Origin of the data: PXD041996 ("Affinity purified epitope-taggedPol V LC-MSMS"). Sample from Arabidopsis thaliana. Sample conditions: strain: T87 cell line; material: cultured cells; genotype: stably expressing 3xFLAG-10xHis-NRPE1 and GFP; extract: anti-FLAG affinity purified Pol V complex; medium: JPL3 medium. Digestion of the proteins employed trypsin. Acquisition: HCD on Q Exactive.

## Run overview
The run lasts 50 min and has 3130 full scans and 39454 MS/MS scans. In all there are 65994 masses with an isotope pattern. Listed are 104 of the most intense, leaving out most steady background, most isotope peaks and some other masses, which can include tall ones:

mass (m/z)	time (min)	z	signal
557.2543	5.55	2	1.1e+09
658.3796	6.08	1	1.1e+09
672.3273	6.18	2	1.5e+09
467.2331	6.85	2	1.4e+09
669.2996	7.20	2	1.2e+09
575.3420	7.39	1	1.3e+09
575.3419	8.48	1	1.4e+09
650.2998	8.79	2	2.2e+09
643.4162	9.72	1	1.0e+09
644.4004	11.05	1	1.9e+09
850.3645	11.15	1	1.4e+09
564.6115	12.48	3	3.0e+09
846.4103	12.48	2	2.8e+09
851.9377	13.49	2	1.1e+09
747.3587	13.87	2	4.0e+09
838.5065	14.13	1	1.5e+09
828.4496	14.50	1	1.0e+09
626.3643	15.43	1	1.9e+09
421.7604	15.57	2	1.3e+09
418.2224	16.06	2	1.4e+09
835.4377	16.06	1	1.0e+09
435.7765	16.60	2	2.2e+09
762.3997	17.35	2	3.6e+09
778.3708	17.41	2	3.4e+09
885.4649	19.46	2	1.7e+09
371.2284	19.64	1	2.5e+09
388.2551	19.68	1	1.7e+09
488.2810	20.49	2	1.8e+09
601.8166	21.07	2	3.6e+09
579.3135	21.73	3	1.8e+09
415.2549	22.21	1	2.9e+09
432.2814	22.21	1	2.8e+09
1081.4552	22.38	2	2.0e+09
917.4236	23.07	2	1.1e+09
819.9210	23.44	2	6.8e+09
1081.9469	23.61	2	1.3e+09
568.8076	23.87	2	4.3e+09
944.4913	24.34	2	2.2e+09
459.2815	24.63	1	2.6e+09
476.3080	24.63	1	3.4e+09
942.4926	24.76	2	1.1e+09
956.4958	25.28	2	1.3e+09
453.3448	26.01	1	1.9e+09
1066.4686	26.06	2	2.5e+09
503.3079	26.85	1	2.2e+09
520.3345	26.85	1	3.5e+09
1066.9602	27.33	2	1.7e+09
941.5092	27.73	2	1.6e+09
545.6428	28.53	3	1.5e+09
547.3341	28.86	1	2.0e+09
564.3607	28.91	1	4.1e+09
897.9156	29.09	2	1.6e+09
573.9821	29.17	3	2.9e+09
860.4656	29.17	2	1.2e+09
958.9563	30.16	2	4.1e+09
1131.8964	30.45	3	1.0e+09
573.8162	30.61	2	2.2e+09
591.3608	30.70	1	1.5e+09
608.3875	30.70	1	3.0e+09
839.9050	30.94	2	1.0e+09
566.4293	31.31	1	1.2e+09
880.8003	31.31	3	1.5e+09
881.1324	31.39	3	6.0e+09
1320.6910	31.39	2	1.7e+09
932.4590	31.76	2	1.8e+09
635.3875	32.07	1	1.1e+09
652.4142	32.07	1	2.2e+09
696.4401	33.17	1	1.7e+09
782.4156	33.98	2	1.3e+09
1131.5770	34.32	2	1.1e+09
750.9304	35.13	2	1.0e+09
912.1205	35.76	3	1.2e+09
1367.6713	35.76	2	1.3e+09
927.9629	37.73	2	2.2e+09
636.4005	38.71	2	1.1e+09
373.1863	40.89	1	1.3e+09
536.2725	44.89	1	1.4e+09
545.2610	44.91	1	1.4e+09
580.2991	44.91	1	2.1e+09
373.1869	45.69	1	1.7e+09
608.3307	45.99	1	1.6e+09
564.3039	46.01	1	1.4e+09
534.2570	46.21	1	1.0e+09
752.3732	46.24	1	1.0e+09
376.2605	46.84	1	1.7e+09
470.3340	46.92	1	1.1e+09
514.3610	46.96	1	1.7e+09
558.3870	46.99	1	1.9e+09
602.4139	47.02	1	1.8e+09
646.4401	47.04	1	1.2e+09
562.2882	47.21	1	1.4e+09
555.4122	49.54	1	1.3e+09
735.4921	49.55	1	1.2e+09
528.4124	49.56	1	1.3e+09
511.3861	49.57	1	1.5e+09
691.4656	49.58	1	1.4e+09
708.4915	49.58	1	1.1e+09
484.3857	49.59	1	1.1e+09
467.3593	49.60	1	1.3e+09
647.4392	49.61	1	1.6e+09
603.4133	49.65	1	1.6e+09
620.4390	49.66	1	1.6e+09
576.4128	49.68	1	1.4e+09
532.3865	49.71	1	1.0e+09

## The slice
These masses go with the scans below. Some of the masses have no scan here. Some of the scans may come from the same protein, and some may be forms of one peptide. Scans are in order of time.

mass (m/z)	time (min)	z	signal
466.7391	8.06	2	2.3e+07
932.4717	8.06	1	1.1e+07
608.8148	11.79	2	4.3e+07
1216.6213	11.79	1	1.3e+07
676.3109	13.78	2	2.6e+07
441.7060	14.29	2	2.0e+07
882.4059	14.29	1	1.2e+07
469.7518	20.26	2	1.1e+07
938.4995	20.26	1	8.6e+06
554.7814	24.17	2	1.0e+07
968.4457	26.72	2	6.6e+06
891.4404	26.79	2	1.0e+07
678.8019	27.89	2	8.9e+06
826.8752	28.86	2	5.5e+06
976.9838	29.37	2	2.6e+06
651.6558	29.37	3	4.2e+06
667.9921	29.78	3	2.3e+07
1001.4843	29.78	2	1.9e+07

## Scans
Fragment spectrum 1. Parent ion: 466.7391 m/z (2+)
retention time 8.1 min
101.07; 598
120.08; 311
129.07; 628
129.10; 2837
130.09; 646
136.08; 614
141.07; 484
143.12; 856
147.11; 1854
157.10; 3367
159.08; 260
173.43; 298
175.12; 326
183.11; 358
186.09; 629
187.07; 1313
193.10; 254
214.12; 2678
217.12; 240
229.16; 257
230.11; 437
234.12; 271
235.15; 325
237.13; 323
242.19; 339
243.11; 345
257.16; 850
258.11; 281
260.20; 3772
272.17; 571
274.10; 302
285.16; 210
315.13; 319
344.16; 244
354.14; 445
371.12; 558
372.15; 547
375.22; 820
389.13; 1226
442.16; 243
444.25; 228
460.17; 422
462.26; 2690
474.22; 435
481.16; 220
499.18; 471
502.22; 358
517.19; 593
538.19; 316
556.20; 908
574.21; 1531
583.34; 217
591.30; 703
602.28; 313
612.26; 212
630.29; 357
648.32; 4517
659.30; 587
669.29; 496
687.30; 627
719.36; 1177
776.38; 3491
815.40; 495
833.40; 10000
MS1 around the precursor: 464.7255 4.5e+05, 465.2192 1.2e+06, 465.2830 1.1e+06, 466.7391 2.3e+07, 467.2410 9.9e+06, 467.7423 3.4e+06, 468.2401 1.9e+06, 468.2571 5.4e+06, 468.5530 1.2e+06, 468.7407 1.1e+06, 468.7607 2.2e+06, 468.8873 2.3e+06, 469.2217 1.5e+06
Best hit: VGGAGESDIK - 0.99
Peak annotations:
| m/z | ion |
|---|---|
| 147.11 | y1+ |
| 260.20 | y2+ |
| 375.22 | y3+ |
| 462.26 | y4+ |
| 591.30 | y5+ |
| 648.32 | y6+ |
| 719.36 | y7+ |
| 776.38 | y8+ |
| 833.40 | y9+ |
| 157.10 | b2+ |
| 214.12 | b3+ |
| 285.16 | b4+ |
| 130.09 | y1-NH3+ |
| 242.19 | y2-H2O+ |
| 815.40 | y9-H2O+ |
| 129.10 | a2+ |
| 257.16 | a4+ |
| 101.07 | int GA-CO |
| 129.07 | int GA |
| 159.08 | int GE-CO |
| 186.09 | int GGA |
| 187.07 | int GE |
| 243.11 | int GGAG |
| 258.11 | int AGE |
| 274.10 | int GES |
| 315.13 | int GAGE |
| 389.13 | int GESD |

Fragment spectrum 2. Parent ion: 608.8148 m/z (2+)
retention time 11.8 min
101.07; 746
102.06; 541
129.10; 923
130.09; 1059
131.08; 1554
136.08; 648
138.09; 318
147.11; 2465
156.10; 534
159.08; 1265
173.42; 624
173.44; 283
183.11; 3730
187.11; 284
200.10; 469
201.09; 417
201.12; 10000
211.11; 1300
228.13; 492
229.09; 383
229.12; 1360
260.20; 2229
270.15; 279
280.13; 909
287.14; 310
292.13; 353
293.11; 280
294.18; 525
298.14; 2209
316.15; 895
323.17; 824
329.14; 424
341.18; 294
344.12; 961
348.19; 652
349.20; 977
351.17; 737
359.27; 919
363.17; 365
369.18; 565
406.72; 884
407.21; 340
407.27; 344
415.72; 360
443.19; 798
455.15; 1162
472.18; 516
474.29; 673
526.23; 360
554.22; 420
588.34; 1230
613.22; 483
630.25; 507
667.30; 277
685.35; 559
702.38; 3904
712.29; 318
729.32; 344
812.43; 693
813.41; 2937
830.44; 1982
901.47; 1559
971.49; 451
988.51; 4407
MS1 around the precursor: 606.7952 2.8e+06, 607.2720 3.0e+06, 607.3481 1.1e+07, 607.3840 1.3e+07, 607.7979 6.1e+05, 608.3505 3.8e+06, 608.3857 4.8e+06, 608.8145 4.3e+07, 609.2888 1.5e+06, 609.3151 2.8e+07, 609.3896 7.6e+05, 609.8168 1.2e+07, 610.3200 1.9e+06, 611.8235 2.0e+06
Best hit: EVSAQNNDVLK - 0.99
Peak annotations:
| m/z | ion |
|---|---|
| 147.11 | y1+ |
| 260.20 | y2+ |
| 359.27 | y3+ |
| 474.29 | y4+ |
| 588.34 | y5+ |
| 702.38 | y6+ |
| 830.44 | y7+ |
| 415.72 | y7++ |
| 901.47 | y8+ |
| 988.51 | y9+ |
| 229.12 | b2+ |
| 316.15 | b3+ |
| 129.10 | y1-H2O+ |
| 130.09 | y1-NH3+ |
| 685.35 | y6-NH3+ |
| 812.43 | y7-H2O+ |
| 813.41 | y7-NH3+ |
| 406.72 | y7-H2O++ |
| 407.21 | y7-NH3++ |
| 971.49 | y9-NH3+ |
| 211.11 | b2-H2O+ |
| 298.14 | b3-H2O+ |
| 369.18 | b4-H2O+ |
| 102.06 | a1+ |
| 201.12 | a2+ |
| 131.08 | int SA-CO |
| 159.08 | int SA |
| 187.11 | int VS |
| 200.10 | int AQ |
| 229.09 | int NN |
| 287.14 | int SAQ |
| 329.14 | int NDV |
| 344.12 | int NND |
| 443.19 | int NNDV |
| 472.18 | int QNND |
| 101.07 | Q immonium |

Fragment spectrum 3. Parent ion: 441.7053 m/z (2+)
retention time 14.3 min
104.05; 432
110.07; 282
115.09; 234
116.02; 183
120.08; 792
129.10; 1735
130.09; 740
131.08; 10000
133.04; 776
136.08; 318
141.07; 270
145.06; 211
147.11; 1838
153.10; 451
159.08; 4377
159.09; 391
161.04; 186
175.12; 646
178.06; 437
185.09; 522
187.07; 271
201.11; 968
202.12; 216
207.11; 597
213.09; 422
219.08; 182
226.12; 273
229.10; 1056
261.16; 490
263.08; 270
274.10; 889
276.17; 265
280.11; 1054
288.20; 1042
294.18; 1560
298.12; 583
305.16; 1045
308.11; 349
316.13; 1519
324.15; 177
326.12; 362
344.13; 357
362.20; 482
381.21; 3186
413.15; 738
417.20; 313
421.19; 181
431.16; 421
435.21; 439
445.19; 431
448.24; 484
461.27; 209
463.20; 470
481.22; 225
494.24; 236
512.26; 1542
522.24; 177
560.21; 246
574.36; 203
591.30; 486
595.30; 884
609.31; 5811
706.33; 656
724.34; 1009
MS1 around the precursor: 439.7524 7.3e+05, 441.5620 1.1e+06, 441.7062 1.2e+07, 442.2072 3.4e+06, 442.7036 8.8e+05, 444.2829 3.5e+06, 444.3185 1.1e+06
Best hit: SADPMSFK - 0.99
Peak annotations:
| m/z | ion |
|---|---|
| 147.11 | y1+ |
| 294.18 | y2+ |
| 381.21 | y3+ |
| 512.26 | y4+ |
| 609.31 | y5+ |
| 305.16 | y5++ |
| 724.34 | y6+ |
| 159.08 | b2+ |
| 274.10 | b3+ |
| 129.10 | y1-H2O+ |
| 130.09 | y1-NH3+ |
| 276.17 | y2-H2O+ |
| 494.24 | y4-H2O+ |
| 591.30 | y5-H2O+ |
| 141.07 | b2-H2O+ |
| 131.08 | a2+ |
| 185.09 | int DP-CO |
| 187.07 | int AD |
| 201.11 | int PM-CO |
| 213.09 | int DP |
| 219.08 | int MS |
| 229.10 | int PM |
| 298.12 | int PMS-H2O |
| 316.13 | int PMS |
| 344.13 | int DPM |
| 463.20 | int PMSF |
| 104.05 | M immonium |
| 120.08 | F immonium |

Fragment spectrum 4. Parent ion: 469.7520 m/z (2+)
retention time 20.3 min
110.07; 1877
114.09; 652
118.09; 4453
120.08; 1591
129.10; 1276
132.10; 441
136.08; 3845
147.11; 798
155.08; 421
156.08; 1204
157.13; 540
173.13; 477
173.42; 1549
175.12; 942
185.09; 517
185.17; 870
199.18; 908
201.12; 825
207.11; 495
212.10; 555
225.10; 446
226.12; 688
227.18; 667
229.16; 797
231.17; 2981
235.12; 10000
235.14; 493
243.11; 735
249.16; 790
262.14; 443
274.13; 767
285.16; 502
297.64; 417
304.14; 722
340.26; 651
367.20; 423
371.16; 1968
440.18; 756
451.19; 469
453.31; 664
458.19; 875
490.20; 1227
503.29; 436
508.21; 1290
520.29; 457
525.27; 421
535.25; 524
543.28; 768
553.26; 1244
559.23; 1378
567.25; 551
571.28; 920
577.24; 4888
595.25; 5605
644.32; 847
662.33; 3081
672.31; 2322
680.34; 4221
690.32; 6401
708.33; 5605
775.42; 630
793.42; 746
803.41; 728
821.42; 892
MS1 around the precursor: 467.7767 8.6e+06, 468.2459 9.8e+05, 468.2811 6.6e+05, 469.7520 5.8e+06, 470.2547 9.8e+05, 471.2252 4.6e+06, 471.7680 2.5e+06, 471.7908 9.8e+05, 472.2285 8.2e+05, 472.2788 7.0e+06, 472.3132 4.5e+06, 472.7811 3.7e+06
Best hit: HPSADSLLV - 0.99
Peak annotations:
| m/z | ion |
|---|---|
| 118.09 | y1+ |
| 231.17 | y2+ |
| 235.12 | b2+ |
| 508.21 | b5+ |
| 595.25 | b6+ |
| 708.33 | b7+ |
| 821.42 | b8+ |
| 304.14 | b3-H2O+ |
| 490.20 | b5-H2O+ |
| 577.24 | b6-H2O+ |
| 690.32 | b7-H2O+ |
| 803.41 | b8-H2O+ |
| 567.25 | a6+ |
| 680.34 | a7+ |
| 793.42 | a8+ |
| 173.13 | int SL-CO |
| 185.09 | int PS |
| 199.18 | int LL-CO |
| 201.12 | int SL |
| 227.18 | int LL |
| 371.16 | int PSAD |
| 571.28 | int PSADSL |
| 110.07 | H immonium |

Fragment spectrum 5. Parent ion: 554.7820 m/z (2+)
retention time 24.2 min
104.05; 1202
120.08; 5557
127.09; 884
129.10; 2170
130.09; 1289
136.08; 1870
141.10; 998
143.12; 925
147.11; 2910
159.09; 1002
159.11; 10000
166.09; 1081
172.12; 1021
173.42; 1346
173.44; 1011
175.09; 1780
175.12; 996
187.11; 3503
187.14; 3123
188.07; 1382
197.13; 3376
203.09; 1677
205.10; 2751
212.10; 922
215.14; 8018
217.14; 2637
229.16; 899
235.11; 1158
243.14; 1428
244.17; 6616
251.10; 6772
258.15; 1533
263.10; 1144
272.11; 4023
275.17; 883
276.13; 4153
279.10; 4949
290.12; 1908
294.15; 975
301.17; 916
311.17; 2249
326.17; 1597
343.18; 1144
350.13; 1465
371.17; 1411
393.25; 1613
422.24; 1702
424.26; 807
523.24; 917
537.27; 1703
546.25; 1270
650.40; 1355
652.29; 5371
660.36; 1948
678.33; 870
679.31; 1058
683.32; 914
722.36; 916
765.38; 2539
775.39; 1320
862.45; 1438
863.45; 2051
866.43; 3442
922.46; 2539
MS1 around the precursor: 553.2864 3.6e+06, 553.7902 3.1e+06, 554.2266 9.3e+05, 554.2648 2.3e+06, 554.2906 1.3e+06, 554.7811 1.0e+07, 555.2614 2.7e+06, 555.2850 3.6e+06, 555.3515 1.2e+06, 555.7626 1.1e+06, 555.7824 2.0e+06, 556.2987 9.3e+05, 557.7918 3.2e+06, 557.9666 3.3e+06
Best hit: ELTLDDFQK - 0.99
Peak annotations:
| m/z | ion |
|---|---|
| 147.11 | y1+ |
| 275.17 | y2+ |
| 422.24 | y3+ |
| 537.27 | y4+ |
| 652.29 | y5+ |
| 765.38 | y6+ |
| 866.43 | y7+ |
| 243.14 | b2+ |
| 129.10 | y1-H2O+ |
| 130.09 | y1-NH3+ |
| 258.15 | y2-NH3+ |
| 326.17 | b3-H2O+ |
| 215.14 | a2+ |
| 120.08 | F immonium |

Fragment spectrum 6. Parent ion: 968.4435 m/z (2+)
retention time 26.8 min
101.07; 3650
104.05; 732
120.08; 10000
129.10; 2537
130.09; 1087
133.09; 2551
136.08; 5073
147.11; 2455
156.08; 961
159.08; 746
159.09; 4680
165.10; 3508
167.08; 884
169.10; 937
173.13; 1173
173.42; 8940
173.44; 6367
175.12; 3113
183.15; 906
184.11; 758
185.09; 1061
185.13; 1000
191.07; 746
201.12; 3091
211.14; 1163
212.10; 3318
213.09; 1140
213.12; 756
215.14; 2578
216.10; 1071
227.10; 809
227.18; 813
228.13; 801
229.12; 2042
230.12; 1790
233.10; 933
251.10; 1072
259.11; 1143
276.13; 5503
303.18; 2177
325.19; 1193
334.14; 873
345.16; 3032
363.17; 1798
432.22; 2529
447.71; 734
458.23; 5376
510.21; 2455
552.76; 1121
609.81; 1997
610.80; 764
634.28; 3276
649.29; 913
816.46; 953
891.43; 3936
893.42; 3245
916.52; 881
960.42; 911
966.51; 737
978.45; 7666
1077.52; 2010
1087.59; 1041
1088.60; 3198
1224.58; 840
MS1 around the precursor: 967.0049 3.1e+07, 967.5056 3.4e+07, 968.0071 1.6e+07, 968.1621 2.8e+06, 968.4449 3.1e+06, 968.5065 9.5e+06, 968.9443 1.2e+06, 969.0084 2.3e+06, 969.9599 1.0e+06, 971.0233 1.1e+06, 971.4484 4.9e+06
Best hit: FQSYGEFVSGSISDEQR - 0.99
Peak annotations:
| m/z | ion |
|---|---|
| 175.12 | y1+ |
| 303.18 | y2+ |
| 432.22 | y3+ |
| 634.28 | y5+ |
| 891.43 | y8+ |
| 978.45 | y9+ |
| 1077.52 | y10+ |
| 1224.58 | y11+ |
| 276.13 | b2+ |
| 363.17 | b3+ |
| 259.11 | b2-NH3+ |
| 345.16 | b3-H2O+ |
| 334.14 | int GEF |
| 101.07 | Q immonium |
| 120.08 | F immonium |
| 136.08 | Y immonium |

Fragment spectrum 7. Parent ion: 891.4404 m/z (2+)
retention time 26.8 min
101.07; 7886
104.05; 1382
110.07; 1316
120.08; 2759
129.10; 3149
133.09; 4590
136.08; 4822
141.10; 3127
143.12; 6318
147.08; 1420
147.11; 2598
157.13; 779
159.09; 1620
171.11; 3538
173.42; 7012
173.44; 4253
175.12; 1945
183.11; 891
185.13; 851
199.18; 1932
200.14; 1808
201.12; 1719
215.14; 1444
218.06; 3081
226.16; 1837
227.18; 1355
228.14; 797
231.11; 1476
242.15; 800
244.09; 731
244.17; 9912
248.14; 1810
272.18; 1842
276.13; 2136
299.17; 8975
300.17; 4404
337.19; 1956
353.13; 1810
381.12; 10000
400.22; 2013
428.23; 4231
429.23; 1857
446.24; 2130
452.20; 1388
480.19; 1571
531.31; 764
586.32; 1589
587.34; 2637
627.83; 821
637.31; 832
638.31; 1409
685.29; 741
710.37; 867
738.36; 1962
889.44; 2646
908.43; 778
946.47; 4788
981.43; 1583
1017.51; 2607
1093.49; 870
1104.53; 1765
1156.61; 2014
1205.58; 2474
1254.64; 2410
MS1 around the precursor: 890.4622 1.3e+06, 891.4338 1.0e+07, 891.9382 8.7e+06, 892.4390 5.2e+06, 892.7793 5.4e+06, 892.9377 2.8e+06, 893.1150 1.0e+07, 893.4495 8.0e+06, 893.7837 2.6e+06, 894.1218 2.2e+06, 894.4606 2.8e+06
Best hit: GIQFMTSAGPC(+57.02)TSSIPK - 0.90
Peak annotations:
| m/z | ion |
|---|---|
| 147.11 | y1+ |
| 244.17 | y2+ |
| 531.31 | y5+ |
| 889.44 | y8+ |
| 946.47 | y9+ |
| 1017.51 | y10+ |
| 1104.53 | y11+ |
| 1205.58 | y12+ |
| 171.11 | b2+ |
| 299.17 | b3+ |
| 446.24 | b4+ |
| 129.10 | y1-H2O+ |
| 226.16 | y2-H2O+ |
| 428.23 | b4-H2O+ |
| 143.12 | a2+ |
| 101.07 | Q immonium |
| 104.05 | M immonium |
| 120.08 | F immonium |

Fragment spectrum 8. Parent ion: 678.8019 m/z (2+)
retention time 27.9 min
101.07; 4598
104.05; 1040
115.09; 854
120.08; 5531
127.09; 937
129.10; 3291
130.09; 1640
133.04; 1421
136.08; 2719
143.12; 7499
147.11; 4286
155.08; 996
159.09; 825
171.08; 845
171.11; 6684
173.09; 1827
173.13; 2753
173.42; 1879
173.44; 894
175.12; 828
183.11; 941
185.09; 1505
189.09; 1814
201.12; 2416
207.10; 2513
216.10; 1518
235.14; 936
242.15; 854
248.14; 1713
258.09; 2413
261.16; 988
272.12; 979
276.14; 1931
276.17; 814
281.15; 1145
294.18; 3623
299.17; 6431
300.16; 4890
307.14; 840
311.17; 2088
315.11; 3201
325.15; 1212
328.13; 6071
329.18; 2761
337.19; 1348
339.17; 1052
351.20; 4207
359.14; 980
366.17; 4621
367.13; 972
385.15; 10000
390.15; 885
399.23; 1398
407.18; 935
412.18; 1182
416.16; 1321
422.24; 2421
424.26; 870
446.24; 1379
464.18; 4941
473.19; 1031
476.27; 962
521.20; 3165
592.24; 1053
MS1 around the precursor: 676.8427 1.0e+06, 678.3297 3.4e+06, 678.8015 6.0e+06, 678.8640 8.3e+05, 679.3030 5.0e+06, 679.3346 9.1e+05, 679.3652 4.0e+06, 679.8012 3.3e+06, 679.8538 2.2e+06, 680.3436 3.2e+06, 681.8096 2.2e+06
Against scan 7, the neutral mass is about 425.28 Da lighter. Recurring here: that scan's b2+, b3+ and b4+. Shifted by that mass: scan 7's y9+ to 521.20 (y5+ here), y10+ to 592.24 (y6+ here).
Best hit: GIQFMTSAGPC(+57.02)TS - 0.99
Peak annotations:
| m/z | ion |
|---|---|
| 207.10 | y2+ |
| 367.13 | y3+ |
| 464.18 | y4+ |
| 521.20 | y5+ |
| 592.24 | y6+ |
| 171.11 | b2+ |
| 299.17 | b3+ |
| 446.24 | b4+ |
| 189.09 | y2-H2O+ |
| 143.12 | a2+ |
| 216.10 | int SAG |
| 315.11 | int GPC(+57.02) |
| 359.14 | int PC(+57.02)T |
| 407.18 | int QFM |
| 416.16 | int GPC(+57.02)T |
| 101.07 | Q immonium |
| 104.05 | M immonium |
| 120.08 | F immonium |
| 133.04 | C(cam) immonium |

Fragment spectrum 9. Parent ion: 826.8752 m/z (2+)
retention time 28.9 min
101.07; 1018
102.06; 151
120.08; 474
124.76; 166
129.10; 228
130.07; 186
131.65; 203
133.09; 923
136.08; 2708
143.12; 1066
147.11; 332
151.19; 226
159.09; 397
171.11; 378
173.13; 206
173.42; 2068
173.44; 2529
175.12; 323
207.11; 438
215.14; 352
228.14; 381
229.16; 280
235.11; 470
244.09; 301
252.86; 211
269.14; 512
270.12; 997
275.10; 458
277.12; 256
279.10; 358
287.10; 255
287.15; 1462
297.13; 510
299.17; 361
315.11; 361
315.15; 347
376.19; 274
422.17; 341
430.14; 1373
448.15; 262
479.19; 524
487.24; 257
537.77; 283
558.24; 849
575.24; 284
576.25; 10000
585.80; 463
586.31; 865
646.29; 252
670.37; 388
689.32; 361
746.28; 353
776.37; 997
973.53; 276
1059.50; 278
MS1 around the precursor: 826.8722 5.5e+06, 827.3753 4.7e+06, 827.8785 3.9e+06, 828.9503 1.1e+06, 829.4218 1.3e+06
Best hit: QWYDGNISIPGC(+57.02)DK - 0.99
Peak annotations:
| m/z | ion |
|---|---|
| 147.11 | y1+ |
| 422.17 | y3+ |
| 479.19 | y4+ |
| 576.25 | y5+ |
| 689.32 | y6+ |
| 776.37 | y7+ |
| 315.15 | b2+ |
| 129.10 | y1-H2O+ |
| 558.24 | y5-H2O+ |
| 297.13 | b2-H2O+ |
| 1059.50 | b9-H2O+ |
| 101.07 | a1+ |
| 287.15 | a2+ |
| 228.14 | int NI |
| 279.10 | int YD |
| 287.10 | int DGN |
| 315.11 | int PGC(+57.02) |
| 430.14 | int PGC(+57.02)D |
| 136.08 | Y immonium |
| 159.09 | W immonium |

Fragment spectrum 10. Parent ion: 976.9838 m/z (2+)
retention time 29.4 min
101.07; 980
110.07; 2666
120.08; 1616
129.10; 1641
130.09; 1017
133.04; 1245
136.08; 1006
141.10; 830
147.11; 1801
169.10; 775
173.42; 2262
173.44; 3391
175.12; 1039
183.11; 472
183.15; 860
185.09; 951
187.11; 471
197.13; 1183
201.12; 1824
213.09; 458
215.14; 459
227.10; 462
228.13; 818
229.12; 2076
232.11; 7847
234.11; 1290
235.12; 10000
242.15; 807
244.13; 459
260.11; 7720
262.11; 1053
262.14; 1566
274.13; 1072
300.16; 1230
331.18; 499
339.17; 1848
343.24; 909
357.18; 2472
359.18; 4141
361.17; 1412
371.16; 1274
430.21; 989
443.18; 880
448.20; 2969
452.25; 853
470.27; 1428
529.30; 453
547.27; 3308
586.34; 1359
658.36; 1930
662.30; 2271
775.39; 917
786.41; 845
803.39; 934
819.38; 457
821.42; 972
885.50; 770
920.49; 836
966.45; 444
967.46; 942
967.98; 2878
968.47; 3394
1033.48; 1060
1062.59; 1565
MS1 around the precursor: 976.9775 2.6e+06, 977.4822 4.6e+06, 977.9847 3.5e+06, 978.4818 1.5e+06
Best hit: HPSADSLLVEEIDVGEDK - 0.99
Peak annotations:
| m/z | ion |
|---|---|
| 147.11 | y1+ |
| 262.14 | y2+ |
| 448.20 | y4+ |
| 547.27 | y5+ |
| 662.30 | y6+ |
| 775.39 | y7+ |
| 1033.48 | y9+ |
| 235.12 | b2+ |
| 821.42 | b8+ |
| 920.49 | b9+ |
| 129.10 | y1-H2O+ |
| 130.09 | y1-NH3+ |
| 244.13 | y2-H2O+ |
| 803.39 | b8-H2O+ |
| 967.98 | precursor-H2O++ |
| 968.47 | precursor-NH3++ |
| 371.16 | int PSAD |
| 110.07 | H immonium |

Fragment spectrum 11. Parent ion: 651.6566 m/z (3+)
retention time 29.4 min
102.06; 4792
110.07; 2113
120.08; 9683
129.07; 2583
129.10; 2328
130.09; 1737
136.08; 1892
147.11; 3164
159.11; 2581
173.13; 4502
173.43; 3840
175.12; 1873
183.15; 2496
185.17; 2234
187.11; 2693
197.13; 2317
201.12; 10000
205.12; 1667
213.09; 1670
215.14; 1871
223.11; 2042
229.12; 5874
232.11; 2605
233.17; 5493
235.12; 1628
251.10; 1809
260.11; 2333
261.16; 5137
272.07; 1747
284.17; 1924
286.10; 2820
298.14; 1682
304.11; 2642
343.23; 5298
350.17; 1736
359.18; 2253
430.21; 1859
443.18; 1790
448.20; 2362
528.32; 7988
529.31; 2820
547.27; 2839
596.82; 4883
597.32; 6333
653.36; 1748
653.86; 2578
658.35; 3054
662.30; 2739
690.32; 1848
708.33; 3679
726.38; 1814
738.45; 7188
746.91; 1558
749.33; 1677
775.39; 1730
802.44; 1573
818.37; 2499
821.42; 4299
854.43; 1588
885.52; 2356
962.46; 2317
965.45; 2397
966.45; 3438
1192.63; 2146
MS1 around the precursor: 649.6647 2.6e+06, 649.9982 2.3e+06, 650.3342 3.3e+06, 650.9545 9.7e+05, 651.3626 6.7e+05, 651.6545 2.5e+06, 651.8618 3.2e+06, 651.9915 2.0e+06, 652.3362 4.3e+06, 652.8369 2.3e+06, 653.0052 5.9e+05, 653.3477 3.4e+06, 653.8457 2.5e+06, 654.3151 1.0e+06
Same neutral mass as scan 10, at another charge and at about the same time. Recurring here: scan 10's b2+, b8+, y1+, y4+, y5+, y6+ and y7+.
Best hit: HPSADSLLVEEIDVGEDK - 0.90
Peak annotations:
| m/z | ion |
|---|---|
| 147.11 | y1+ |
| 448.20 | y4+ |
| 547.27 | y5+ |
| 662.30 | y6+ |
| 775.39 | y7+ |
| 235.12 | b2+ |
| 708.33 | b7+ |
| 821.42 | b8+ |
| 129.10 | y1-H2O+ |
| 130.09 | y1-NH3+ |
| 690.32 | b7-H2O+ |
| 102.06 | E immonium |
| 110.07 | H immonium |

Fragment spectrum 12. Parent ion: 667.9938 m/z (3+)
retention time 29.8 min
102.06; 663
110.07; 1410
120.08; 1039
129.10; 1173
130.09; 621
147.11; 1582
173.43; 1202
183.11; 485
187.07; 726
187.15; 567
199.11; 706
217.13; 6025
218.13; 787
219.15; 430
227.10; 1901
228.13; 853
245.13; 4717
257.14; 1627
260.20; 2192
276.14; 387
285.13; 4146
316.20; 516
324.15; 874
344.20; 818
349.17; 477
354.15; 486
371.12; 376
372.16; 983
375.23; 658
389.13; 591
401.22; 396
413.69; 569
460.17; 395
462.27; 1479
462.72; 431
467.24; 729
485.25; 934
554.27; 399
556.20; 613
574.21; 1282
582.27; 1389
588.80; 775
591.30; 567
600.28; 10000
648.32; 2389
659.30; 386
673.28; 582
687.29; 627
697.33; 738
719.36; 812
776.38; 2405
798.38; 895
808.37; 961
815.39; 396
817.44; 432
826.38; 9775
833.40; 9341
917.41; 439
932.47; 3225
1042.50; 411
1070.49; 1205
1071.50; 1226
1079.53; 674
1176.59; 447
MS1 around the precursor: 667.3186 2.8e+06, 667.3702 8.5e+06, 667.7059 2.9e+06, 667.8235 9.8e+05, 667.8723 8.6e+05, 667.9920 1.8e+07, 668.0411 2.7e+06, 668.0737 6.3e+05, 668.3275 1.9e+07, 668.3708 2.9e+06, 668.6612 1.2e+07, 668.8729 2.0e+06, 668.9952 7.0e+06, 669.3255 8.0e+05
Against scan 1, the neutral mass is about 1069.50 Da heavier. Shared peaks include scan 1's y1+, y2+, y3+, y5+, y6+, y7+, y8+ and y9+.
Best hit: HFSLDPEPFVGGAGESDIK - 0.99
Peak annotations:
| m/z | ion |
|---|---|
| 147.11 | y1+ |
| 260.20 | y2+ |
| 375.23 | y3+ |
| 591.30 | y5+ |
| 648.32 | y6+ |
| 719.36 | y7+ |
| 776.38 | y8+ |
| 833.40 | y9+ |
| 932.47 | y10+ |
| 1079.53 | y11+ |
| 1176.59 | y12+ |
| 588.80 | y12++ |
| 285.13 | b2+ |
| 485.25 | b4+ |
| 600.28 | b5+ |
| 697.33 | b6+ |
| 349.17 | b6++ |
| 826.38 | b7+ |
| 413.69 | b7++ |
| 1070.49 | b9+ |
| 129.10 | y1-H2O+ |
| 130.09 | y1-NH3+ |
| 815.39 | y9-H2O+ |
| 467.24 | b4-H2O+ |
| 582.27 | b5-H2O+ |
| 808.37 | b7-H2O+ |
| 257.14 | a2+ |
| 798.38 | a7+ |
| 1042.50 | a9+ |
| 187.07 | int GE |
| 199.11 | int PE-CO |
| 217.13 | int PF-CO |
| 227.10 | int PE |
| 245.13 | int PF |
| 344.20 | int PFV |
| 389.13 | int GESD |
| 401.22 | int PFVG |
| 102.06 | E immonium |
| 110.07 | H immonium |
| 120.08 | F immonium |
| 1071.50 | b9+ isotope |

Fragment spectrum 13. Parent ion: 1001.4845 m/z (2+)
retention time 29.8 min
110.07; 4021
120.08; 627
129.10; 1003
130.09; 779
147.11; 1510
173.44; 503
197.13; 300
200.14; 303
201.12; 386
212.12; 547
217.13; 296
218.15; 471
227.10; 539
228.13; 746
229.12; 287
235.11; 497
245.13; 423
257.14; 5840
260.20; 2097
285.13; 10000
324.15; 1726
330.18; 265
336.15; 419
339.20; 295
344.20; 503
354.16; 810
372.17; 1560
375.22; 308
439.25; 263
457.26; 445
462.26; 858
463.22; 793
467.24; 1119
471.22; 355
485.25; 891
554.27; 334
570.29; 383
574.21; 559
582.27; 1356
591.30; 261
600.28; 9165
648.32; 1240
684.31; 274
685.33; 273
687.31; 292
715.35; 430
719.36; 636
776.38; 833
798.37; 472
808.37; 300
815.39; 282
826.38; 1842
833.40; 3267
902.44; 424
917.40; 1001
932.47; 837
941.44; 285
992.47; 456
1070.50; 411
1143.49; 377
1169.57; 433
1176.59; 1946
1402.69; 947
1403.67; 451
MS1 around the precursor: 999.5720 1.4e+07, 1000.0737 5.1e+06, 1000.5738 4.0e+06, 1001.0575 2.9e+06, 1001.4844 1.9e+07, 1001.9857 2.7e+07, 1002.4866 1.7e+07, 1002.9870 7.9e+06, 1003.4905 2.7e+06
Same neutral mass as scan 12, at another charge and at about the same time. The peaks in common include that scan's y3+, y5+, y6+, y7+, y8+, y9+, y10+ and y12+.
Best hit: HFSLDPEPFVGGAGESDIK - 0.99
Peak annotations:
| m/z | ion |
|---|---|
| 147.11 | y1+ |
| 260.20 | y2+ |
| 375.22 | y3+ |
| 462.26 | y4+ |
| 591.30 | y5+ |
| 648.32 | y6+ |
| 719.36 | y7+ |
| 776.38 | y8+ |
| 833.40 | y9+ |
| 932.47 | y10+ |
| 1176.59 | y12+ |
| 1402.69 | y14+ |
| 285.13 | b2+ |
| 372.17 | b3+ |
| 485.25 | b4+ |
| 600.28 | b5+ |
| 826.38 | b7+ |
| 1070.50 | b9+ |
| 1169.57 | b10+ |
| 129.10 | y1-H2O+ |
| 130.09 | y1-NH3+ |
| 815.39 | y9-H2O+ |
| 354.16 | b3-H2O+ |
| 467.24 | b4-H2O+ |
| 582.27 | b5-H2O+ |
| 808.37 | b7-H2O+ |
| 257.14 | a2+ |
| 457.26 | a4+ |
| 798.37 | a7+ |
| 992.47 | precursor-H2O++ |
| 201.12 | int SL |
| 217.13 | int PF-CO |
| 227.10 | int PE |
| 229.12 | int LD |
| 235.11 | int FS |
| 245.13 | int PF |
| 344.20 | int PFV |
| 463.22 | int FSLD |
| 110.07 | H immonium |
| 120.08 | F immonium |

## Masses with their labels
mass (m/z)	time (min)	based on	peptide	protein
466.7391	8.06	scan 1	VGGAGESDIK	Nucleic acid-binding, OB-fold-like protein (Q93VB0)
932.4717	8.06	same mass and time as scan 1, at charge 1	VGGAGESDIK	Nucleic acid-binding, OB-fold-like protein (Q93VB0)
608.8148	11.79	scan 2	EVSAQNNDVLK	Nucleic acid-binding, OB-fold-like protein (Q93VB0)
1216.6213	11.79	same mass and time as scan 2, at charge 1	EVSAQNNDVLK	Nucleic acid-binding, OB-fold-like protein (Q93VB0)
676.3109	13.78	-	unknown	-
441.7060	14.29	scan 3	SADPMSFK	DHAD
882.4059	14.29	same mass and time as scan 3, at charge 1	SADPMSFK	DHAD
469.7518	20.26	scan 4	HPSADSLLV	Nucleic acid-binding, OB-fold-like protein (Q93VB0)
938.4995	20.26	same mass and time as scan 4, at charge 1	HPSADSLLV	Nucleic acid-binding, OB-fold-like protein (Q93VB0)
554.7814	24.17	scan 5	ELTLDDFQK	DHAD
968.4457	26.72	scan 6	FQSYGEFVSGSISDEQR	DHAD
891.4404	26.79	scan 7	GIQFMTSAGPC(+57.02)TSSIPK	Nucleic acid-binding, OB-fold-like protein (Q93VB0)
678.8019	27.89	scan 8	GIQFMTSAGPC(+57.02)TS	Nucleic acid-binding, OB-fold-like protein (Q93VB0)
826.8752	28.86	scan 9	QWYDGNISIPGC(+57.02)DK	DHAD
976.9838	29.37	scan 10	HPSADSLLVEEIDVGEDK	Nucleic acid-binding, OB-fold-like protein (Q93VB0)
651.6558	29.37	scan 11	HPSADSLLVEEIDVGEDK	Nucleic acid-binding, OB-fold-like protein (Q93VB0)
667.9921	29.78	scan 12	HFSLDPEPFVGGAGESDIK	Nucleic acid-binding, OB-fold-like protein (Q93VB0)
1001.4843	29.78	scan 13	HFSLDPEPFVGGAGESDIK	Nucleic acid-binding, OB-fold-like protein (Q93VB0)

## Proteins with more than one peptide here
- Scans 1, 2, 4, 7, 8, 10, 11, 12 and 13: 7 peptides of Nucleic acid-binding, OB-fold-like protein (At2g40660, Q93VB0). These scans cover residues 16-34, 47-57, 245-262 and 369-385 of its 389 residues.
- Scans 3, 5, 6 and 9: 4 peptides of Dihydroxy-acid dehydratase, chloroplastic (DHAD, Q9LIR4). These scans cover residues 162-175, 215-231, 338-346 and 471-478 of its 608 residues.